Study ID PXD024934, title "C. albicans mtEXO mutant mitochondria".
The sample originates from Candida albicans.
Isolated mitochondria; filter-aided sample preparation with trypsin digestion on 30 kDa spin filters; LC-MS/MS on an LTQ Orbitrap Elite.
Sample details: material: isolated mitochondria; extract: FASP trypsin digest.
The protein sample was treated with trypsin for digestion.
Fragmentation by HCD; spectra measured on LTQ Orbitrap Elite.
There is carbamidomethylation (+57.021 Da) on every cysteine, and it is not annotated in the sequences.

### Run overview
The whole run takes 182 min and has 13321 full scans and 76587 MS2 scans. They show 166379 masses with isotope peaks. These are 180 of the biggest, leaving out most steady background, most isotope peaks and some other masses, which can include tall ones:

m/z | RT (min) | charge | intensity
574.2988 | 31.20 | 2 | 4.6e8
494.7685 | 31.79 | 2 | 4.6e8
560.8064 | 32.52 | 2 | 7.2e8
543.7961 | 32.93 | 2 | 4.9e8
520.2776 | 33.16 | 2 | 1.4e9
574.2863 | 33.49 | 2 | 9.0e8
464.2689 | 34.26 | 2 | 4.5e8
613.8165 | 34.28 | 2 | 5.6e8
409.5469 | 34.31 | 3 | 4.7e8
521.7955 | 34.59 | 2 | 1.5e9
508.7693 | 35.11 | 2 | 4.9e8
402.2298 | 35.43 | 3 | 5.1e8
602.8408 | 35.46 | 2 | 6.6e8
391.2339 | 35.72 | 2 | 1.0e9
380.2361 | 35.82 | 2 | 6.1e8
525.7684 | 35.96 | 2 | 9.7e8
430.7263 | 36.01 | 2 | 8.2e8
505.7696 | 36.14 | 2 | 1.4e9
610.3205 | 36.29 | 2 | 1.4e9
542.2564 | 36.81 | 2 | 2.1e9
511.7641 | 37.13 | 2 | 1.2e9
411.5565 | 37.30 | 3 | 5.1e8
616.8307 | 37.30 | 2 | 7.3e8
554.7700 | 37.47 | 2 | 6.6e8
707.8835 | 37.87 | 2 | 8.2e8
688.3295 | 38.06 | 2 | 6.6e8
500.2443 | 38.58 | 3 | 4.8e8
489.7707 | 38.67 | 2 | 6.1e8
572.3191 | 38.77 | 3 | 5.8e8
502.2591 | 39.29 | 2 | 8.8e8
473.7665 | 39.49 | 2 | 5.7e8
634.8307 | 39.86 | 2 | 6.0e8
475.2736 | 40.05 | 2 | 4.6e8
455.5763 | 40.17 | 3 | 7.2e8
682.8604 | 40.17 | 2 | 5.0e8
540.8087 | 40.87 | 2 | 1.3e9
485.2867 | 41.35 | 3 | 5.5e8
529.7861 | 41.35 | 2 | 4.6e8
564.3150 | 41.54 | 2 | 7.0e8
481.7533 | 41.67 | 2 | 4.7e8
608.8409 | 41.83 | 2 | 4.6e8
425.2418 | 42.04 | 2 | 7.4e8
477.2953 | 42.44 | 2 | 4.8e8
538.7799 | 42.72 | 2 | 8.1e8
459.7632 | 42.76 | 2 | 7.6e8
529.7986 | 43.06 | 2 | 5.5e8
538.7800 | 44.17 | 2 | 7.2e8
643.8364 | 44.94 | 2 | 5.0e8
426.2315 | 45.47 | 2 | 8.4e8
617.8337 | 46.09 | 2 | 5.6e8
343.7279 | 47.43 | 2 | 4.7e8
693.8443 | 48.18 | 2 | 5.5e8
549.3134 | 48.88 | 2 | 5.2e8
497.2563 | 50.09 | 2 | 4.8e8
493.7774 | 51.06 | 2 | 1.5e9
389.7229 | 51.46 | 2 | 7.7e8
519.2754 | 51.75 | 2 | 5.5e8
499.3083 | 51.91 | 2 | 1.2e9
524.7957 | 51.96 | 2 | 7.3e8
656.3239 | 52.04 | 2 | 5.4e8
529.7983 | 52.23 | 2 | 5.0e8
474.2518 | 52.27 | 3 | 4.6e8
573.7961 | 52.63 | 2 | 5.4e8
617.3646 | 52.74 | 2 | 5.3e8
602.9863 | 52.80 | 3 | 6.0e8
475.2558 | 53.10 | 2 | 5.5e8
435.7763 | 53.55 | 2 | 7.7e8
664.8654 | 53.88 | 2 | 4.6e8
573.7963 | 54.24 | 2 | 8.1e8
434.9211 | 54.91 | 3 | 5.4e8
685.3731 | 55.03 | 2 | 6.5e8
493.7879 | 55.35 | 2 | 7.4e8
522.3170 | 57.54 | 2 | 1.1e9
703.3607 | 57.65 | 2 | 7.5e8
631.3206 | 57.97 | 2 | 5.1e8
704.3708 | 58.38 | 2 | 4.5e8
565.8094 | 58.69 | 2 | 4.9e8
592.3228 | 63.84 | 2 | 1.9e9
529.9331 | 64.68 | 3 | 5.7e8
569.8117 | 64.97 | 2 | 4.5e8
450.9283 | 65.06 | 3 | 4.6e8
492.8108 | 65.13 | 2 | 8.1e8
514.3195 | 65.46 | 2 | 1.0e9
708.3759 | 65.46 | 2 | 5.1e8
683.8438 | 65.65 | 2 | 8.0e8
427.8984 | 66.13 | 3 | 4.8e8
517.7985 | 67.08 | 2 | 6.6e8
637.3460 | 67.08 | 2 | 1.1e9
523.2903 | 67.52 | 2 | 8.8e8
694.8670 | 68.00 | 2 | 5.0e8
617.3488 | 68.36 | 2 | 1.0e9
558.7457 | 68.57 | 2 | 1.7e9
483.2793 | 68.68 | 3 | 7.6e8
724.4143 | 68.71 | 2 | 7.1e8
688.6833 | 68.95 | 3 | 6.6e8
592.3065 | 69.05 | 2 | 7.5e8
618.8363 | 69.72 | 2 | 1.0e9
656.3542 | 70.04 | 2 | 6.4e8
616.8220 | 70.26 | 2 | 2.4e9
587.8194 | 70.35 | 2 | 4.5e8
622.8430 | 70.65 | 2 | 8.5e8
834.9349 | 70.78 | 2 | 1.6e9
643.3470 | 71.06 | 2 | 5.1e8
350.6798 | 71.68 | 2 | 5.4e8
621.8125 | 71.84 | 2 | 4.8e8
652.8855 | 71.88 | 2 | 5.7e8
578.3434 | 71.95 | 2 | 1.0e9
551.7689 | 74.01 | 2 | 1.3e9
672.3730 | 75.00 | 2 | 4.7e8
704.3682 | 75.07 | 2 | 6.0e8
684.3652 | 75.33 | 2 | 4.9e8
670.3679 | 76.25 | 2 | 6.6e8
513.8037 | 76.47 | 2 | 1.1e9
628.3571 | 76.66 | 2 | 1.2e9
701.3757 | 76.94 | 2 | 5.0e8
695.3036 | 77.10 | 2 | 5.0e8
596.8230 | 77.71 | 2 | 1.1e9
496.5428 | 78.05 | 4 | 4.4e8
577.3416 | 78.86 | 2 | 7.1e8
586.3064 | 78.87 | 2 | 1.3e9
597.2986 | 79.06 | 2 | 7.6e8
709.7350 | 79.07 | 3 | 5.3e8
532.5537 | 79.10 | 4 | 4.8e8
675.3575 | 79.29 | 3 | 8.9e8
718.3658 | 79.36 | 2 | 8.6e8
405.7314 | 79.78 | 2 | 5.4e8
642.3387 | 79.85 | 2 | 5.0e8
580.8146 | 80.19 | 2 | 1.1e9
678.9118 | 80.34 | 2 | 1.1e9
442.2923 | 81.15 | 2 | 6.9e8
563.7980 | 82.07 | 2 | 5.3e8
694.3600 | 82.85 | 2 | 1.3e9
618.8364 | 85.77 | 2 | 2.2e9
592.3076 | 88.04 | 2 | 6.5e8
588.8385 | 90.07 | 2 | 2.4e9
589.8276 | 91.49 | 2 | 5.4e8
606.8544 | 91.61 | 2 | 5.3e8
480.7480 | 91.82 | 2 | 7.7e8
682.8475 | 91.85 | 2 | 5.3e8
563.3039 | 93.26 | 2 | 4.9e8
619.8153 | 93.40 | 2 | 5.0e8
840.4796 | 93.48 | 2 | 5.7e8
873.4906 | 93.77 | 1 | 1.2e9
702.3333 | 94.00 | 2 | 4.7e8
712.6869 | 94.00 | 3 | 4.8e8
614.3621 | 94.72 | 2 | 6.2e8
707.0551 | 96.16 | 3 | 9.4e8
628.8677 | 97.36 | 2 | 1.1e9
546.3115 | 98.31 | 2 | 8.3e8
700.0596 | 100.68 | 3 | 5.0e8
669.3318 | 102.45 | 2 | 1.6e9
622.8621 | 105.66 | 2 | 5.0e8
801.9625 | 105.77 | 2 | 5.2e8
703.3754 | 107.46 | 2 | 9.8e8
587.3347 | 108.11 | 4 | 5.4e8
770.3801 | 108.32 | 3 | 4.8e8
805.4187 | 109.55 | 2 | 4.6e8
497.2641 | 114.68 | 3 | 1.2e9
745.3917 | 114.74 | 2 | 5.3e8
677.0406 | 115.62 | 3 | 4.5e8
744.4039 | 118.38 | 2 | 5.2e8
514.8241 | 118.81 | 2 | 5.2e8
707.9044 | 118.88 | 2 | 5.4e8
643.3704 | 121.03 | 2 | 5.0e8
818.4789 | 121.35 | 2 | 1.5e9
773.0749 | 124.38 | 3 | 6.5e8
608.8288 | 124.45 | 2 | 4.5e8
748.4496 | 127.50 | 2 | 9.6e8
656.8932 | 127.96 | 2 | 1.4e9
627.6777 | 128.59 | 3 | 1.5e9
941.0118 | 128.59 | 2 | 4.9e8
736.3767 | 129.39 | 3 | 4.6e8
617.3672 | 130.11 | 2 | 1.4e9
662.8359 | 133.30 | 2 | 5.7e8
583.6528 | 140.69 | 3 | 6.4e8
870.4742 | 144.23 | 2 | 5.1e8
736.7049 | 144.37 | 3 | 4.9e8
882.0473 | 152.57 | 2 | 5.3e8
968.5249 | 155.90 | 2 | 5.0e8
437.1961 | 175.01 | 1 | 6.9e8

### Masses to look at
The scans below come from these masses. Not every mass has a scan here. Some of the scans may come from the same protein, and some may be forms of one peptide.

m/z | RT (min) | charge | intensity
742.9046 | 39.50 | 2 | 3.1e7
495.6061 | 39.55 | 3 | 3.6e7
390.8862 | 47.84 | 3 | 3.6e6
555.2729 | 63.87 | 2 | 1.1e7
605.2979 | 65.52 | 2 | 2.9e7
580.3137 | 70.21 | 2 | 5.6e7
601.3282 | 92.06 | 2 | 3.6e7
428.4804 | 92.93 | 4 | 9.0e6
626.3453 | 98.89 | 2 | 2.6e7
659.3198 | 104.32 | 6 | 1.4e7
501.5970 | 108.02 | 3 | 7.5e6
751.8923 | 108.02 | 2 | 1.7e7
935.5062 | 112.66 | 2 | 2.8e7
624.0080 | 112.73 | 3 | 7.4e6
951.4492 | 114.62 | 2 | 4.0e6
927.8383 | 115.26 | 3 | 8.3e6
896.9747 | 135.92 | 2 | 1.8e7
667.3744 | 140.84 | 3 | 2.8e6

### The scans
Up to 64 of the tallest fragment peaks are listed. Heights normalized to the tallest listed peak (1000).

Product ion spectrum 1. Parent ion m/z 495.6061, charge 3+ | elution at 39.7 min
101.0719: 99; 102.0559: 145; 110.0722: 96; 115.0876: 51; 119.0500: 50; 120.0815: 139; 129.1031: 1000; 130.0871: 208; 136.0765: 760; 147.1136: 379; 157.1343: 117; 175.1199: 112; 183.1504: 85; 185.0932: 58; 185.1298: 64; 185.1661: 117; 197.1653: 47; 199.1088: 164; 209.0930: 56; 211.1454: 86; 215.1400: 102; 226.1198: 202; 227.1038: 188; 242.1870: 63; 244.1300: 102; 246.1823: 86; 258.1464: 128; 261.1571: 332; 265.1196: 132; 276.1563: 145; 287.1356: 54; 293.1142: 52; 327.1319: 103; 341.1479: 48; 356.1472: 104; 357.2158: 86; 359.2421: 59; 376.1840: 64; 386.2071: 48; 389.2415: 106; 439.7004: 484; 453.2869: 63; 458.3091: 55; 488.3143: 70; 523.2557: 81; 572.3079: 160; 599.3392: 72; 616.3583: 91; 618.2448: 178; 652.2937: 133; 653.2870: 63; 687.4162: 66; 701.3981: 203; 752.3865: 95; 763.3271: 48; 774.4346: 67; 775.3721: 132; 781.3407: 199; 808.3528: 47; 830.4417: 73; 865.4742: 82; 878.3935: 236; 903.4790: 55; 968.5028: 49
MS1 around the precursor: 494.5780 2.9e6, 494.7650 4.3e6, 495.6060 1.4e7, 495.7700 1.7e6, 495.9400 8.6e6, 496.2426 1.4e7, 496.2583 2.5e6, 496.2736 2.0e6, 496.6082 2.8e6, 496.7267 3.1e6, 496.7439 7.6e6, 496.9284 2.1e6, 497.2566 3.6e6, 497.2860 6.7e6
What each peak is:
ion	m/z
imm Q	101.07
imm E	102.06
y1-H2O	129.10
y1-NH3	130.09
y1	147.11
b2	242.19
y2-H2O	258.15
y2	276.16
b3	357.22
y3	389.24
y4	488.31
y5-NH3	599.34
y5	616.36
y6	687.42
y7	774.43
y8	903.48
Proposed peptide: LKDPQESAQVIEK
Reliability: 99%
Likely interfering peptide: IPEEFDNK/2 at m/z 496.24, with b2 211.15, y2 261.16, y3 376.18, y4 523.26, y5 652.29, y6 781.34, y7 878.39

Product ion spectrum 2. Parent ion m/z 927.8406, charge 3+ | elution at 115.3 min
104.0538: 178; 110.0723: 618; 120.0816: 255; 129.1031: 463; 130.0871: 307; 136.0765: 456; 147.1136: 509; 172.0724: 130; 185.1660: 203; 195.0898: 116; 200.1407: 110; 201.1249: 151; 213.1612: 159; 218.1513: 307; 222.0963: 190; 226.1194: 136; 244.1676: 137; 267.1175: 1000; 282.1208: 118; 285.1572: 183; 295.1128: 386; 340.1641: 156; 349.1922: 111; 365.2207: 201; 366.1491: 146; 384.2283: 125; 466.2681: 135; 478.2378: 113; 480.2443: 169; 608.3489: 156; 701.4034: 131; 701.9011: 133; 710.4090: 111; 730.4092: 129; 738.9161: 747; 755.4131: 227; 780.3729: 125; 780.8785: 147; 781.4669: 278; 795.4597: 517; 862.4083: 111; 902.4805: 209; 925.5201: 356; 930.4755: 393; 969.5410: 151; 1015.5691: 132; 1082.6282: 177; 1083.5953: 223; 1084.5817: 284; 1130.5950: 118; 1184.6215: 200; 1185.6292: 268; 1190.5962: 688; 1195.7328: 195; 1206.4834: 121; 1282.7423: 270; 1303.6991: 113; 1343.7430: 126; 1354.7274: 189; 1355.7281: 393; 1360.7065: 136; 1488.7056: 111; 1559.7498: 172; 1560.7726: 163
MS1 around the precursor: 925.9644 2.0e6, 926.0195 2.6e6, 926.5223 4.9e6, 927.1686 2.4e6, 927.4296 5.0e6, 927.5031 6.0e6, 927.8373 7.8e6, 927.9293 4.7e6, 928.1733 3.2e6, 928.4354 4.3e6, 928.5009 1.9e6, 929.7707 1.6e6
What each peak is:
ion	m/z
imm M	104.05
imm H	110.07
y1-H2O	129.10
y1-NH3	130.09
imm Y	136.08
y1	147.11
int. HG	195.09
y2-H2O	200.14
y2-NH3	201.12
y2	218.15
int. PQ	226.12
int. SHG	282.12
int. PQN	340.16
y3	349.19
y4	478.24
b13-H2O^2	701.40
b13-NH3^2	701.90
b13^2	710.41
b14-NH3^2	730.41
b14^2	738.92
b7	781.47
b15^2	795.46
b17^2	925.52
y8	930.48
b9	969.54
b10	1082.63
y10	1190.60
b12	1282.74
y24-NH3^2	1303.70
y12	1360.71
Proposed peptide: RPVVSLESTIISHGLPYPQNIEMAK with an M+2 precursor
Reliability: 98%

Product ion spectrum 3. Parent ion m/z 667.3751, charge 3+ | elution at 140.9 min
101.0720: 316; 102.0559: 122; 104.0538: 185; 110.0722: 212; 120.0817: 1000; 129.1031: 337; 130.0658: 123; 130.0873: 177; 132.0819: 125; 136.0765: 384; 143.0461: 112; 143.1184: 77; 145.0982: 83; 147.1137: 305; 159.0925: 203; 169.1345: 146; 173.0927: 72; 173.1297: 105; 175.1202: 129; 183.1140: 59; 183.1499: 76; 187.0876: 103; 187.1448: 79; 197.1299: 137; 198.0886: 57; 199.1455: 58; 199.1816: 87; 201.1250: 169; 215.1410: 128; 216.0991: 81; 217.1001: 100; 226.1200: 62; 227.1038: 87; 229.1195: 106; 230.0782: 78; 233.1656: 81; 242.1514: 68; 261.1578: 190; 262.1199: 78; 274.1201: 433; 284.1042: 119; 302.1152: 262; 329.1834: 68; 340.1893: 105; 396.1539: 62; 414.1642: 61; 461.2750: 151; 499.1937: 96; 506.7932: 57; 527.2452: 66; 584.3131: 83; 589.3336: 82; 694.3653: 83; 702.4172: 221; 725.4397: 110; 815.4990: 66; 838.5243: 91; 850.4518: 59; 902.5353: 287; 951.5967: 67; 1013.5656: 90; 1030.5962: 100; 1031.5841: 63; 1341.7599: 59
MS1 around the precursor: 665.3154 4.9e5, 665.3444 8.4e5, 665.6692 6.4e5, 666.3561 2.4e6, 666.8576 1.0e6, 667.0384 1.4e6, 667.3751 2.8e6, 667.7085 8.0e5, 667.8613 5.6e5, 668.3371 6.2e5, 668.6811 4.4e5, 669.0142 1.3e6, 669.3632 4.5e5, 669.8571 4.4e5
What each peak is:
ion	m/z
imm M	104.05
imm H	110.07
y1-H2O	129.10
y1-NH3	130.09
y1	147.11
a2	201.13
b2	229.12
b6-H2O	527.25
y7	725.44
y8	838.52
y9	951.60
y13	1341.76
Proposed peptide: LN[Deamidated]GGTTIASTMILSHLAGIK with an M+1 precursor
Reliability: 85%

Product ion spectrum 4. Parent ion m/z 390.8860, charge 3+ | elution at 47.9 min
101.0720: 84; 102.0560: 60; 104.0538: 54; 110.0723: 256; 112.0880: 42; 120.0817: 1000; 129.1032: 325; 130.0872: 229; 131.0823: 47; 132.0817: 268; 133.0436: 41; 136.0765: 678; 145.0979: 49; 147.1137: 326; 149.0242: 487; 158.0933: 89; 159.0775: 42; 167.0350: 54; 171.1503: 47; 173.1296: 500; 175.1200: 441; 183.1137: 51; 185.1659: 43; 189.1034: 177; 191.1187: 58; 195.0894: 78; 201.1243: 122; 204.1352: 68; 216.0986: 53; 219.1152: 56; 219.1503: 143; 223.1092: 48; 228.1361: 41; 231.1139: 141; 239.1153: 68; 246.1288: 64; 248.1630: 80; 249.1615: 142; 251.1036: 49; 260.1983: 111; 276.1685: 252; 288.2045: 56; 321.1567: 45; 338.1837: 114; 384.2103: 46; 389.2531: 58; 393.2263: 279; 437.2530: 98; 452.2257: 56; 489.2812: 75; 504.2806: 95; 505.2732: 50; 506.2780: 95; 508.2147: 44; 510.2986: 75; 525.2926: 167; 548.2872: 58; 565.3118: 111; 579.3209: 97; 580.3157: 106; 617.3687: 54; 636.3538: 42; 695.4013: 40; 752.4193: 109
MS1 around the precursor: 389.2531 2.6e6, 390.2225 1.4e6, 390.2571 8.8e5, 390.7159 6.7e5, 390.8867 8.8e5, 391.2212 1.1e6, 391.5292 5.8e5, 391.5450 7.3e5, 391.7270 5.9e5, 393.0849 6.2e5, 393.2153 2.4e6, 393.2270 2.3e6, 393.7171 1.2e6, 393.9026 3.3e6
What each peak is:
ion	m/z
imm H	110.07
imm R-NH3	112.09
imm F	120.08
y1-NH3	158.09
y1	175.12
int. TGG	216.10
a2	219.15
int. GGL	228.14
y5	525.29
y7	695.40
y8	752.42
Proposed peptide: VFATGGLGGVHR
Reliability: 70%

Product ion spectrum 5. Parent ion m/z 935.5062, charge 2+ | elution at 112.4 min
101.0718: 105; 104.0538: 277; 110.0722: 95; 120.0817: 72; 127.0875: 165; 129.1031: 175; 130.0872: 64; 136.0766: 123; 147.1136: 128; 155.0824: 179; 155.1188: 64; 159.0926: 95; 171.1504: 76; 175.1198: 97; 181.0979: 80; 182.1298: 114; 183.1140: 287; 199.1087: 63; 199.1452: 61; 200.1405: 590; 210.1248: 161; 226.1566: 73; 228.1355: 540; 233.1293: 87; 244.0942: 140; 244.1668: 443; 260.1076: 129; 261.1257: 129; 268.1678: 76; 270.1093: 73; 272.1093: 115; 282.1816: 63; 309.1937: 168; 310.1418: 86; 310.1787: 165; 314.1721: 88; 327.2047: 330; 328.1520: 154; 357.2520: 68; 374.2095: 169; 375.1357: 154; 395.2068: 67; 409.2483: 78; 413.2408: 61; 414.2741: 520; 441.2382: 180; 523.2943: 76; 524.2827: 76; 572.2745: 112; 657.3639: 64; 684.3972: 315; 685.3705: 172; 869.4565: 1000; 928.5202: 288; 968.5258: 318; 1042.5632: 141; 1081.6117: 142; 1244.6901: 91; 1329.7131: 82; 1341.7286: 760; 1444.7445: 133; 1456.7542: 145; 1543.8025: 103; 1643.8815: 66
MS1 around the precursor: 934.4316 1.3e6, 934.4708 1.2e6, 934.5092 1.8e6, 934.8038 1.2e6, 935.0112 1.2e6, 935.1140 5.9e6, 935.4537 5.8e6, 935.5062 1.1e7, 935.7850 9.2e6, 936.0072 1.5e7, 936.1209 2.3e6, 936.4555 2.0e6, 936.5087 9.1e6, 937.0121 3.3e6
What each peak is:
ion	m/z
a1	101.07
imm F	120.08
y1-H2O	129.10
y1-NH3	130.09
y1	147.11
a2	200.14
b2-H2O	210.12
y2-H2O	226.16
b2	228.14
y2	244.17
b3-H2O	309.19
int. PTE-H2O	310.14
b3-NH3	310.18
int. VVD	314.17
b3	327.20
int. PTE	328.15
y3	357.25
b4-NH3	409.25
int. VVVD	413.24
int. PTEI	441.24
b5-H2O	523.29
int. PFPTE	572.27
y6	684.40
y8	928.52
y9	1042.56
y12	1329.71
y13	1444.74
y14	1543.80
Proposed peptide: QVVVDSSLNPFPTEIPK
Reliability: 99%

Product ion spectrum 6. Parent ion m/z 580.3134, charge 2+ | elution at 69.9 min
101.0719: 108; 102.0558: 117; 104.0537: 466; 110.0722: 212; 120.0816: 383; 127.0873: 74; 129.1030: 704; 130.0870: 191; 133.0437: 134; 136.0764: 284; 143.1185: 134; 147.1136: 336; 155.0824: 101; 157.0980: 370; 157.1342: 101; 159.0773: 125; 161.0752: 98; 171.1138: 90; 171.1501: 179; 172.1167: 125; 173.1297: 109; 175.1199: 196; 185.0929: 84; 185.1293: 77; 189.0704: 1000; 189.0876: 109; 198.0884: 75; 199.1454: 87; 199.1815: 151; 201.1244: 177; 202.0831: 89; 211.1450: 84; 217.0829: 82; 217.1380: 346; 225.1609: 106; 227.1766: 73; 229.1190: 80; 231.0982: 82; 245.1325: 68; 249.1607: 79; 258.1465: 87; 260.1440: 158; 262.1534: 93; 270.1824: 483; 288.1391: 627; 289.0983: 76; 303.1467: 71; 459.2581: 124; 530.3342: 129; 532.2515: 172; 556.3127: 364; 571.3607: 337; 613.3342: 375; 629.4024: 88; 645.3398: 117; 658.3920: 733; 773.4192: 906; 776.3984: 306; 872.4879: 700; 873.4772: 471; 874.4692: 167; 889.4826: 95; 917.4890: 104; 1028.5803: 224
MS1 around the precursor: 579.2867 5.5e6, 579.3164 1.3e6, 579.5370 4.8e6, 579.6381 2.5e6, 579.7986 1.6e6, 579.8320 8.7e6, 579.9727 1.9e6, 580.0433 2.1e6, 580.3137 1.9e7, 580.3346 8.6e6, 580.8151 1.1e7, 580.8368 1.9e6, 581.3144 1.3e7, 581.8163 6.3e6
What each peak is:
ion	m/z
imm M	104.05
a2	161.08
y1	175.12
b2	189.07
a3	260.14
y2	262.15
b3	288.14
y5	571.36
y6	658.39
y7	773.42
y8	872.49
y10	1028.58
Proposed peptide: MGVVDSPLVSR
Reliability: 99%

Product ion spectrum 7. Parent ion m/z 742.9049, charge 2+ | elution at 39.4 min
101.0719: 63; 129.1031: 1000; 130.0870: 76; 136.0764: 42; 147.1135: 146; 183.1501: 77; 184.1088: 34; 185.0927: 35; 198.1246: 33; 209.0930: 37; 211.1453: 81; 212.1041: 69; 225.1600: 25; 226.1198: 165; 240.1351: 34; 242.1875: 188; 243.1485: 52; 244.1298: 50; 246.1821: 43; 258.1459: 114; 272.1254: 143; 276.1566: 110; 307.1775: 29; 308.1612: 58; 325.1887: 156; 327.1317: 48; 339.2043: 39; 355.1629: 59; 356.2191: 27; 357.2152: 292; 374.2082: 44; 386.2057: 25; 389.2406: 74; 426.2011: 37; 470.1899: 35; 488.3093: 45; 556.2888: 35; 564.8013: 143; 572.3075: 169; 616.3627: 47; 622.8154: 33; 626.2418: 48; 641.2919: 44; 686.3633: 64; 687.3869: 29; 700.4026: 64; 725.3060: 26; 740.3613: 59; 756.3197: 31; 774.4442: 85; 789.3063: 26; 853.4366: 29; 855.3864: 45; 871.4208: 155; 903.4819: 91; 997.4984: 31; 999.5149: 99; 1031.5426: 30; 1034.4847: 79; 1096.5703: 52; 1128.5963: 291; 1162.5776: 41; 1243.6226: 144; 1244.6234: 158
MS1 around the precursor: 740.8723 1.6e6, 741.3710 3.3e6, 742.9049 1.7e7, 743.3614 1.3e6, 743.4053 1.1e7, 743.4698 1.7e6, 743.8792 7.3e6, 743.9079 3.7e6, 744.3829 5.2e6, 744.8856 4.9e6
The same neutral mass as scan 1, at another charge and at about the same time. Shared peaks include that scan's b2, b3, y1, y2, y3, y4, y7 and y8.
What each peak is:
ion	m/z
imm Q	101.07
y1-H2O	129.10
y1-NH3	130.09
y1	147.11
b2-NH3	225.16
b2	242.19
y2-H2O	258.15
y2	276.16
b3-H2O	339.20
int. PQE	355.16
b3	357.22
int. SAQV	386.21
y3	389.24
int. DPQE	470.19
y4	488.31
y10-NH3^2	556.29
y10^2	564.80
int. PQESAQ	641.29
y12^2	686.36
y7	774.44
y8	903.48
b9	997.50
y9	1031.54
b10	1096.57
y10	1128.60
y11	1243.62
Proposed peptide: LKDPQESAQVIEK
Reliability: 99%
Likely interfering peptide: KNPIYPSDPNDVK/2 at m/z 743.88, with b2 243.15, y2 246.18, y5 572.31, y8 871.42, y9 1034.48, y11 1244.62

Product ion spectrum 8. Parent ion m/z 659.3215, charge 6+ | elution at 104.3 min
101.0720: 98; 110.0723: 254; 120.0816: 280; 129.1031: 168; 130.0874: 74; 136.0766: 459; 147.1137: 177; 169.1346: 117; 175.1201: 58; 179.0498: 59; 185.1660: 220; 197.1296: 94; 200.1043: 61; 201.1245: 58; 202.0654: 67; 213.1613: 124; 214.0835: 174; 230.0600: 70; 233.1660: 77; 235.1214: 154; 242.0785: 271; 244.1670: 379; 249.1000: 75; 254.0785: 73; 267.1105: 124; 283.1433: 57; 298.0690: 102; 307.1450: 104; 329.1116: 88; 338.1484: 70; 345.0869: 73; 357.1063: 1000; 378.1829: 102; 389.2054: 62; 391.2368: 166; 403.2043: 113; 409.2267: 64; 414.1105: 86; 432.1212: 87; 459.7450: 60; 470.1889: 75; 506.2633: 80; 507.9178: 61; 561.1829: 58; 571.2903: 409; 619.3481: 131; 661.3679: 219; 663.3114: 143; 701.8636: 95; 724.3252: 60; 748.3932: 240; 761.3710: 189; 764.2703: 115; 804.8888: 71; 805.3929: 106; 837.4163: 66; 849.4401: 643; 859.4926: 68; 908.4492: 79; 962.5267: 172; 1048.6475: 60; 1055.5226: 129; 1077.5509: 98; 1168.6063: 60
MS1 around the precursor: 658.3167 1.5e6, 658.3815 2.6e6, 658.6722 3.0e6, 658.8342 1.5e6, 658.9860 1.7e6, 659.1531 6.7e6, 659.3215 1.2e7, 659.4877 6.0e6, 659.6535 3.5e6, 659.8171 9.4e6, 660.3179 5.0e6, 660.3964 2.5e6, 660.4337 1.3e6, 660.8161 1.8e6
What each peak is: no assignments
Proposed peptide: no peptide assigned

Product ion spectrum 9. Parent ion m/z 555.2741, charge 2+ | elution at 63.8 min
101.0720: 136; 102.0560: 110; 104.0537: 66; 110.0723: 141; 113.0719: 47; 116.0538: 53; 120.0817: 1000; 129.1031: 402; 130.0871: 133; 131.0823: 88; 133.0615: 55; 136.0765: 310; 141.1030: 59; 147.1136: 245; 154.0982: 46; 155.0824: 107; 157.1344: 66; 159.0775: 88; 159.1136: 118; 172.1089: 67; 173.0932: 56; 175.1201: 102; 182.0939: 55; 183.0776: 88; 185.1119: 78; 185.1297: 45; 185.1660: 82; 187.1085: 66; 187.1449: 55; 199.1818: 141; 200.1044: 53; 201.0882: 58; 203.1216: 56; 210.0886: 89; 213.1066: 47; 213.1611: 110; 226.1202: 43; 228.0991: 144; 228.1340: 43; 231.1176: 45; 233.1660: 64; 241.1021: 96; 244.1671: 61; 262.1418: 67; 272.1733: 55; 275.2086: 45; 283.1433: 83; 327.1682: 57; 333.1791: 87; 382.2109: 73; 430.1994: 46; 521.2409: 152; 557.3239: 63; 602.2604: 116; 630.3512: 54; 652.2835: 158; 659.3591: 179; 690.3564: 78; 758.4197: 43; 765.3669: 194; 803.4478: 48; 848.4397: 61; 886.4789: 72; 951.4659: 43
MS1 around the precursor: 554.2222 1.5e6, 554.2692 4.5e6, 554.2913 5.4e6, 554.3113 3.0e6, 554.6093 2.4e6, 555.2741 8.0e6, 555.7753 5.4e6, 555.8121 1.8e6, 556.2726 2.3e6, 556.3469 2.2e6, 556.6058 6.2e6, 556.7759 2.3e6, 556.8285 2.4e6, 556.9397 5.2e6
What each peak is:
ion	m/z
imm M	104.05
y1-H2O	129.10
y1-NH3	130.09
a2	131.08
y1	147.11
b2	159.08
b3-H2O	228.10
y2	262.14
b4-H2O	327.17
y3	333.18
y5	521.24
y6	652.28
y7	765.37
y9	951.47
Proposed peptide: ASSVLMGMADK
Reliability: 99%

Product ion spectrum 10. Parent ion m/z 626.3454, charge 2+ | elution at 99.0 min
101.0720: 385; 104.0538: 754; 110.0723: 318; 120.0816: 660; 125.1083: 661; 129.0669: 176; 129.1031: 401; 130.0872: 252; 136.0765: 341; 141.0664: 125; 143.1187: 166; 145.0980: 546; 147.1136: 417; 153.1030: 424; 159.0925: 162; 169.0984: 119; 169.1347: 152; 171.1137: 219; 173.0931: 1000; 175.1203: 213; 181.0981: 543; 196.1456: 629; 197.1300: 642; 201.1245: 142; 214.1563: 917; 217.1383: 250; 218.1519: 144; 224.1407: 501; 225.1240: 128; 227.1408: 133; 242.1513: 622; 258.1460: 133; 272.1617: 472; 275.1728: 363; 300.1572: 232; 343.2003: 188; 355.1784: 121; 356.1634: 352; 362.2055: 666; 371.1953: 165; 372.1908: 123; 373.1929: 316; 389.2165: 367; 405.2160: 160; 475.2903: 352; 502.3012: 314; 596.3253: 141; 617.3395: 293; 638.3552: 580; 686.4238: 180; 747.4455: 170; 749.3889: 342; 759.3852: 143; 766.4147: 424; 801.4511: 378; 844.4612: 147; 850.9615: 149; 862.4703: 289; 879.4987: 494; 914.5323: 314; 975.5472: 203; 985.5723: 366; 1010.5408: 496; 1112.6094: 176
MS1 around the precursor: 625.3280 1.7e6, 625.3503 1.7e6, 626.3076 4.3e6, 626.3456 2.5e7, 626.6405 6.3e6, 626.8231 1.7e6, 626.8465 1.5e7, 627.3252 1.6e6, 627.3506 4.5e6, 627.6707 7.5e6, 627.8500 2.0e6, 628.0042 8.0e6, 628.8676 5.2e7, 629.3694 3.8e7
What each peak is:
ion	m/z
a1	101.07
imm M	104.05
int. GA	129.07
y1-H2O	129.10
y1-NH3	130.09
imm Y	136.08
y1	147.11
y2-NH3	201.12
a2	214.16
y2	218.15
b2-H2O	224.14
b2-NH3	225.12
b2	242.15
y3-NH3	258.15
y3	275.17
b3-H2O	355.18
b3-NH3	356.16
y4	362.21
b3	373.19
int. LQY	405.22
y5	475.29
b5-H2O	596.33
parent-H2O^2	617.34
y6	638.36
y7-NH3	749.39
b6-H2O	759.39
y7	766.41
y8-NH3	862.47
y8	879.50
y9	1010.54
Proposed peptide: QLMLQYLSGAK
Reliability: 99%

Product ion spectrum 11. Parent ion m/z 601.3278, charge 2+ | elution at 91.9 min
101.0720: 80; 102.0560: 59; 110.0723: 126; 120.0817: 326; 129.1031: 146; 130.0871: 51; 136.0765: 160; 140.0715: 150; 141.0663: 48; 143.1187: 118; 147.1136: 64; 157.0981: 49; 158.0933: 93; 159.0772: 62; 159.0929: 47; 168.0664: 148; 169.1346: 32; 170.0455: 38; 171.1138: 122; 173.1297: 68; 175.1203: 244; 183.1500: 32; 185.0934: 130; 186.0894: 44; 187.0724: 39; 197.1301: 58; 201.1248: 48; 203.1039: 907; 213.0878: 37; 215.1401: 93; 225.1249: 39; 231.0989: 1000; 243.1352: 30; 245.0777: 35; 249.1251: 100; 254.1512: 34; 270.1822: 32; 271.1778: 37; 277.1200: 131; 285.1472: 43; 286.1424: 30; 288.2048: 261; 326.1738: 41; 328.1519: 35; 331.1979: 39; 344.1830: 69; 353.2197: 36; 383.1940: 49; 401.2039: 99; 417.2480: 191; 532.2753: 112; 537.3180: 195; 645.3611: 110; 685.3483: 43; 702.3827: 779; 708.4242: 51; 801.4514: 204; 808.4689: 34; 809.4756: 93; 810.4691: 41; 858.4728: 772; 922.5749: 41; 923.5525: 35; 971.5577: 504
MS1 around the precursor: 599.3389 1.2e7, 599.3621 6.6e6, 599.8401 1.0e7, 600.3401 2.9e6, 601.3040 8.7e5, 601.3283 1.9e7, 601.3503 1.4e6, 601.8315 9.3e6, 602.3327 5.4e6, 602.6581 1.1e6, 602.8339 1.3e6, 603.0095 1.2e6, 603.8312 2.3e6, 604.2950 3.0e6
What each peak is:
ion	m/z
imm E	102.06
int. GV-CO	129.10
int. LG-CO	143.12
int. GV	157.10
y1-NH3	158.09
int. LG	171.11
y1	175.12
a2	203.10
b2-H2O	213.09
int. EL-CO	215.14
int. EL-H2O	225.12
b2	231.10
int. EL	243.14
int. DE	245.08
int. LGV	270.18
y2-NH3	271.18
int. GLD	286.14
y2	288.20
b3-H2O	326.17
b3	344.18
b4-H2O	383.19
b4	401.20
y3	417.25
y4	532.28
y5	645.36
y6	702.38
y7	801.45
y8	858.47
y9	971.56
Proposed peptide: TELGVGLDELR
Reliability: 99%

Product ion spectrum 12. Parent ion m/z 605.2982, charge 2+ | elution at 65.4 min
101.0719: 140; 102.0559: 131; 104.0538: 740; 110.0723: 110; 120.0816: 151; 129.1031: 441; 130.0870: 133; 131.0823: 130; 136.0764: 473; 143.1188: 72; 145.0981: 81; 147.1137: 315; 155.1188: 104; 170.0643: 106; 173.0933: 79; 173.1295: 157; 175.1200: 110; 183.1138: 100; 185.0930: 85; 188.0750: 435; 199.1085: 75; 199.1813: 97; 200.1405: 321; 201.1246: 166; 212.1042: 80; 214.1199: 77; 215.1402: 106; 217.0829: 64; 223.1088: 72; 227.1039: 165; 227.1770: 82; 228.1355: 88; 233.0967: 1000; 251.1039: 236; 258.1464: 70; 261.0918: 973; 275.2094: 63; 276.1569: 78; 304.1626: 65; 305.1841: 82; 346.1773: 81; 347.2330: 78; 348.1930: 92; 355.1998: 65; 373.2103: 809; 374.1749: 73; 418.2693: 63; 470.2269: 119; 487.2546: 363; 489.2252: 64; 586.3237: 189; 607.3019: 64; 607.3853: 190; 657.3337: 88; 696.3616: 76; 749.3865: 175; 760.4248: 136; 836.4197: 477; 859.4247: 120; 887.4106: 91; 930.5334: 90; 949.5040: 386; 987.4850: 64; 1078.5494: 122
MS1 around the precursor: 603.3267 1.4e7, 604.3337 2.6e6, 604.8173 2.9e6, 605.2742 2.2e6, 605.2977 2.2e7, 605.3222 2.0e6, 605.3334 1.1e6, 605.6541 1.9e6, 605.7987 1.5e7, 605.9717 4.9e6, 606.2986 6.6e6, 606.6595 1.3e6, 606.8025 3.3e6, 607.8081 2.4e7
What each peak is:
ion	m/z
imm E	102.06
imm M	104.05
y1-H2O	129.10
y1-NH3	130.09
imm Y	136.08
y1	147.11
int. LS-CO	173.13
int. LS-H2O	183.11
int. PE-CO	199.11
int. LS	201.12
int. NP	212.10
int. VN	214.12
int. SY-CO	223.11
int. PE	227.10
a2	233.10
int. SY	251.10
y2-H2O	258.15
b2	261.09
y2	276.16
a3	346.18
y3-H2O	355.20
y3	373.21
b3	374.17
y4-NH3	470.23
y4	487.25
y5	586.32
y6	749.39
y7	836.42
y8	949.50
y9	1078.55
Proposed peptide: MELSYVNPEK
Reliability: 99%

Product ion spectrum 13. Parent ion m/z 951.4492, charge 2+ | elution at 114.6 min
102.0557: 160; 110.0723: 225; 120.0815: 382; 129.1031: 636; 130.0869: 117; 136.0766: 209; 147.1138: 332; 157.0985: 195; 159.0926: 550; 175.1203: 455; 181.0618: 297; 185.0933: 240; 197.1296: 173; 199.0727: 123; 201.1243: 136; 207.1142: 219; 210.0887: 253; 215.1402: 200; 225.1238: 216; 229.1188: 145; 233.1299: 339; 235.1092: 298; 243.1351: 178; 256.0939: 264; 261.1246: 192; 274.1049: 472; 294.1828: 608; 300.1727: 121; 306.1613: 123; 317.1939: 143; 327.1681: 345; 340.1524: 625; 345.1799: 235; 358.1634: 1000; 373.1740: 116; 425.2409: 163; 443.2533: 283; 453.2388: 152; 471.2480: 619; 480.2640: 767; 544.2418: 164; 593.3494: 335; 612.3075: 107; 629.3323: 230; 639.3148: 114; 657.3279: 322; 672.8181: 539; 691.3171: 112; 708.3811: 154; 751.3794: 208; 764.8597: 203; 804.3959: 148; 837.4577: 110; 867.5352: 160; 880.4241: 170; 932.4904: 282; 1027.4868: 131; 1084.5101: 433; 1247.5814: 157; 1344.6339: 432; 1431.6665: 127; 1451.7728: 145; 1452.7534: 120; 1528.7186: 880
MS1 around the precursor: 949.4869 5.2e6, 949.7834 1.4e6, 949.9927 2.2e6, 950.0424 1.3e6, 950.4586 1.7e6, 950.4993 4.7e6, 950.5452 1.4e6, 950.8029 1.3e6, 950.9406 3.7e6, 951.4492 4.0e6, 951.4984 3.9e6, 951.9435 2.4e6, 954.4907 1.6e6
What each peak is:
ion	m/z
a1	102.06
imm F	120.08
imm Y	136.08
y1	175.12
b2-H2O	199.07
b3-H2O	256.09
b3	274.10
y3-NH3	300.17
y3	317.19
a4	345.18
b4	373.17
y12^2	672.82
y7	751.38
y14^2	764.86
y8	880.42
y9	1027.49
y10	1084.51
y11	1247.58
y12	1344.63
y13	1431.67
y14	1528.72
Proposed peptide: ESGVPSPYGFESFAEAAR with an M+1 precursor
Reliability: 99%

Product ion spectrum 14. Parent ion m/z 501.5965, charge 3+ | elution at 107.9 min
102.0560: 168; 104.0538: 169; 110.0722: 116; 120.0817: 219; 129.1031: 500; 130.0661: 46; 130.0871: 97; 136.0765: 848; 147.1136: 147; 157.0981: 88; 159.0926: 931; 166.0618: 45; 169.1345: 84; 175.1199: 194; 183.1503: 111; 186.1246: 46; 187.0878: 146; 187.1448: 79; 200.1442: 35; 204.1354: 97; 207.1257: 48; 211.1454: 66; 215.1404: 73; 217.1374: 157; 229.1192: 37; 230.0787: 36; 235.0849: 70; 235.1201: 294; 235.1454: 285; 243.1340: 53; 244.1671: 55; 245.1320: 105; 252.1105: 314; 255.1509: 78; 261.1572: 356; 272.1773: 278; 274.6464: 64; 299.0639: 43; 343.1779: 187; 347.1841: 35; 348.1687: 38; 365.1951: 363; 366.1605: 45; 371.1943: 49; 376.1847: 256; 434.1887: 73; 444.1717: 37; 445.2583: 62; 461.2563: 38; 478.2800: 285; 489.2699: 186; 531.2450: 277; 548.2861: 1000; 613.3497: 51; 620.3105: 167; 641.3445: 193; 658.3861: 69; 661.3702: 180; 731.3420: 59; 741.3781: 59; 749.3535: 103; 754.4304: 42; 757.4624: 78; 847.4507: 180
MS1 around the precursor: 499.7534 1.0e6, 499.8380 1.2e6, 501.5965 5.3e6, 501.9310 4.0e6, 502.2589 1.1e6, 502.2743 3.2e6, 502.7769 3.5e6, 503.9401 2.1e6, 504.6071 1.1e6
What each peak is:
ion	m/z
imm E	102.06
imm M	104.05
imm H	110.07
y1-H2O	129.10
y1-NH3	130.09
imm Y	136.08
y1	147.11
y2-H2O	186.12
y2	204.14
int. DGG	230.08
b2-NH3	235.08
b2	252.11
y3	261.16
b3-H2O	347.18
b3-NH3	348.17
b3	365.20
y4	376.18
b4-NH3	461.26
b4	478.28
y5	489.27
a5	613.35
y6	620.31
b5	641.34
y7-H2O	731.34
y7	749.35
b6	754.43
Proposed peptide: NHLLYLEMLDGGK
Reliability: 99%
Likely interfering peptide: GVWIPFER/2 at m/z 502.28, with b2 157.10, y1 175.12, b3 343.18, y4 548.29, y5 661.37, y6 847.45

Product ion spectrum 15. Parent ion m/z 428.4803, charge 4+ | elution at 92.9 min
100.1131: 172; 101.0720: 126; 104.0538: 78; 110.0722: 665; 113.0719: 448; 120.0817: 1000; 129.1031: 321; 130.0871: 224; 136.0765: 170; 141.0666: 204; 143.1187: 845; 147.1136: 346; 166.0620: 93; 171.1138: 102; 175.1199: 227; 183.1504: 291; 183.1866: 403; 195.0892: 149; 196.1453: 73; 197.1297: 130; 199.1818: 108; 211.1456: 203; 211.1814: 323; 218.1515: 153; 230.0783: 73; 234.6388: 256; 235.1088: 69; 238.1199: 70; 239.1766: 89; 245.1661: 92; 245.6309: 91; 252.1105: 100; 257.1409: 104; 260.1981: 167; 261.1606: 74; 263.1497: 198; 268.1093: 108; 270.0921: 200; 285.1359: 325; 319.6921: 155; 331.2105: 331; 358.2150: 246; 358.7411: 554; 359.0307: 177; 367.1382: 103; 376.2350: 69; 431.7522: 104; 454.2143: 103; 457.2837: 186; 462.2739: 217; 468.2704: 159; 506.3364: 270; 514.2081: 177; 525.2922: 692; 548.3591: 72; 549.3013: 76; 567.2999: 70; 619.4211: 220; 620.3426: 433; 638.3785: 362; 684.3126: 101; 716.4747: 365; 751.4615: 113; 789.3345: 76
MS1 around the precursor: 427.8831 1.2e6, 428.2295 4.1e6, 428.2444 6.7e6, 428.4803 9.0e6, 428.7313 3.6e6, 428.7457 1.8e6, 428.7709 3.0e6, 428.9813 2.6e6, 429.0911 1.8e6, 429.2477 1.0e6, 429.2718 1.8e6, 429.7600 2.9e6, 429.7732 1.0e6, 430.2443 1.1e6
What each peak is:
ion	m/z
imm Q	101.07
imm H	110.07
imm F	120.08
a2	143.12
b2	171.11
y1	175.12
y4^2	234.64
int. GHG	252.11
y5^2	263.15
y6^2	319.69
y3	331.21
int. HND	367.14
y7^2	376.24
y8-NH3^2	431.75
y4	468.27
int. FHND	514.21
y5	525.29
y6	638.38
b6	684.31
y7	751.46
Proposed peptide: GLFHNDFQLLGHGVR with an M+1 precursor
Reliability: 99%

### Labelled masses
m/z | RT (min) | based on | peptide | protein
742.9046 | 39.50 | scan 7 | LKDPQESAQVIEK | Indigoidine synthase A like family protein (A0A8H6C0K8)
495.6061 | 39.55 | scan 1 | LKDPQESAQVIEK | Indigoidine synthase A like family protein (A0A8H6C0K8)
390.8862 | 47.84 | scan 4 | VFATGGLGGVHR (uncertain) | Indigoidine synthase A like family protein (A0A8H6C0K8), if the peptide is right
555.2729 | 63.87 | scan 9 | ASSVLMGMADK | Indigoidine synthase A like family protein (A0A8H6C0K8)
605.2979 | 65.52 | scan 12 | MELSYVNPEK | Indigoidine synthase A like family protein (A0A8H6C0K8)
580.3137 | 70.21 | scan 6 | MGVVDSPLVSR | Indigoidine synthase A like family protein (A0A8H6C0K8)
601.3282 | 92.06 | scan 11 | TELGVGLDELR | Indigoidine synthase A like family protein (A0A8H6C0K8)
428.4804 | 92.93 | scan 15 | GLFHNDFQLLGHGVR with an M+1 precursor | Indigoidine synthase A like family protein (A0A8H6C0K8)
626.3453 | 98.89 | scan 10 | QLMLQYLSGAK | Indigoidine synthase A like family protein (A0A8H6C0K8)
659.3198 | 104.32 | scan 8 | unlabelled | -
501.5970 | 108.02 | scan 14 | NHLLYLEMLDGGK | Indigoidine synthase A like family protein (A0A8H6C0K8)
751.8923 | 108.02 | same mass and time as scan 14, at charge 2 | NHLLYLEMLDGGK | Indigoidine synthase A like family protein (A0A8H6C0K8)
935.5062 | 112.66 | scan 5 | QVVVDSSLNPFPTEIPK | a variant or close relative of Indigoidine synthase A like family protein (A0A8H6C0K8)
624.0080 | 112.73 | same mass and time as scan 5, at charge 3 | QVVVDSSLNPFPTEIPK | a variant or close relative of Indigoidine synthase A like family protein (A0A8H6C0K8)
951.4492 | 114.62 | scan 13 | ESGVPSPYGFESFAEAAR with an M+1 precursor | Indigoidine synthase A like family protein (A0A8H6C0K8)
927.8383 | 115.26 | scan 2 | RPVVSLESTIISHGLPYPQNIEMAK with an M+2 precursor | Indigoidine synthase A like family protein (A0A8H6C0K8)
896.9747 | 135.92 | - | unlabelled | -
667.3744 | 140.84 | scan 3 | LN[Deamidated]GGTTIASTMILSHLAGIK with an M+1 precursor | Indigoidine synthase A like family protein (A0A8H6C0K8)

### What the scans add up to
- Scans 1, 2, 3, 5, 6, 7, 9, 10, 11, 12, 13, 14 and 15: 12 peptides of Indigoidine synthase A like family protein (FOB64_001649, A0A8H6C0K8) or of its close relatives. Scan 4 may belong here too.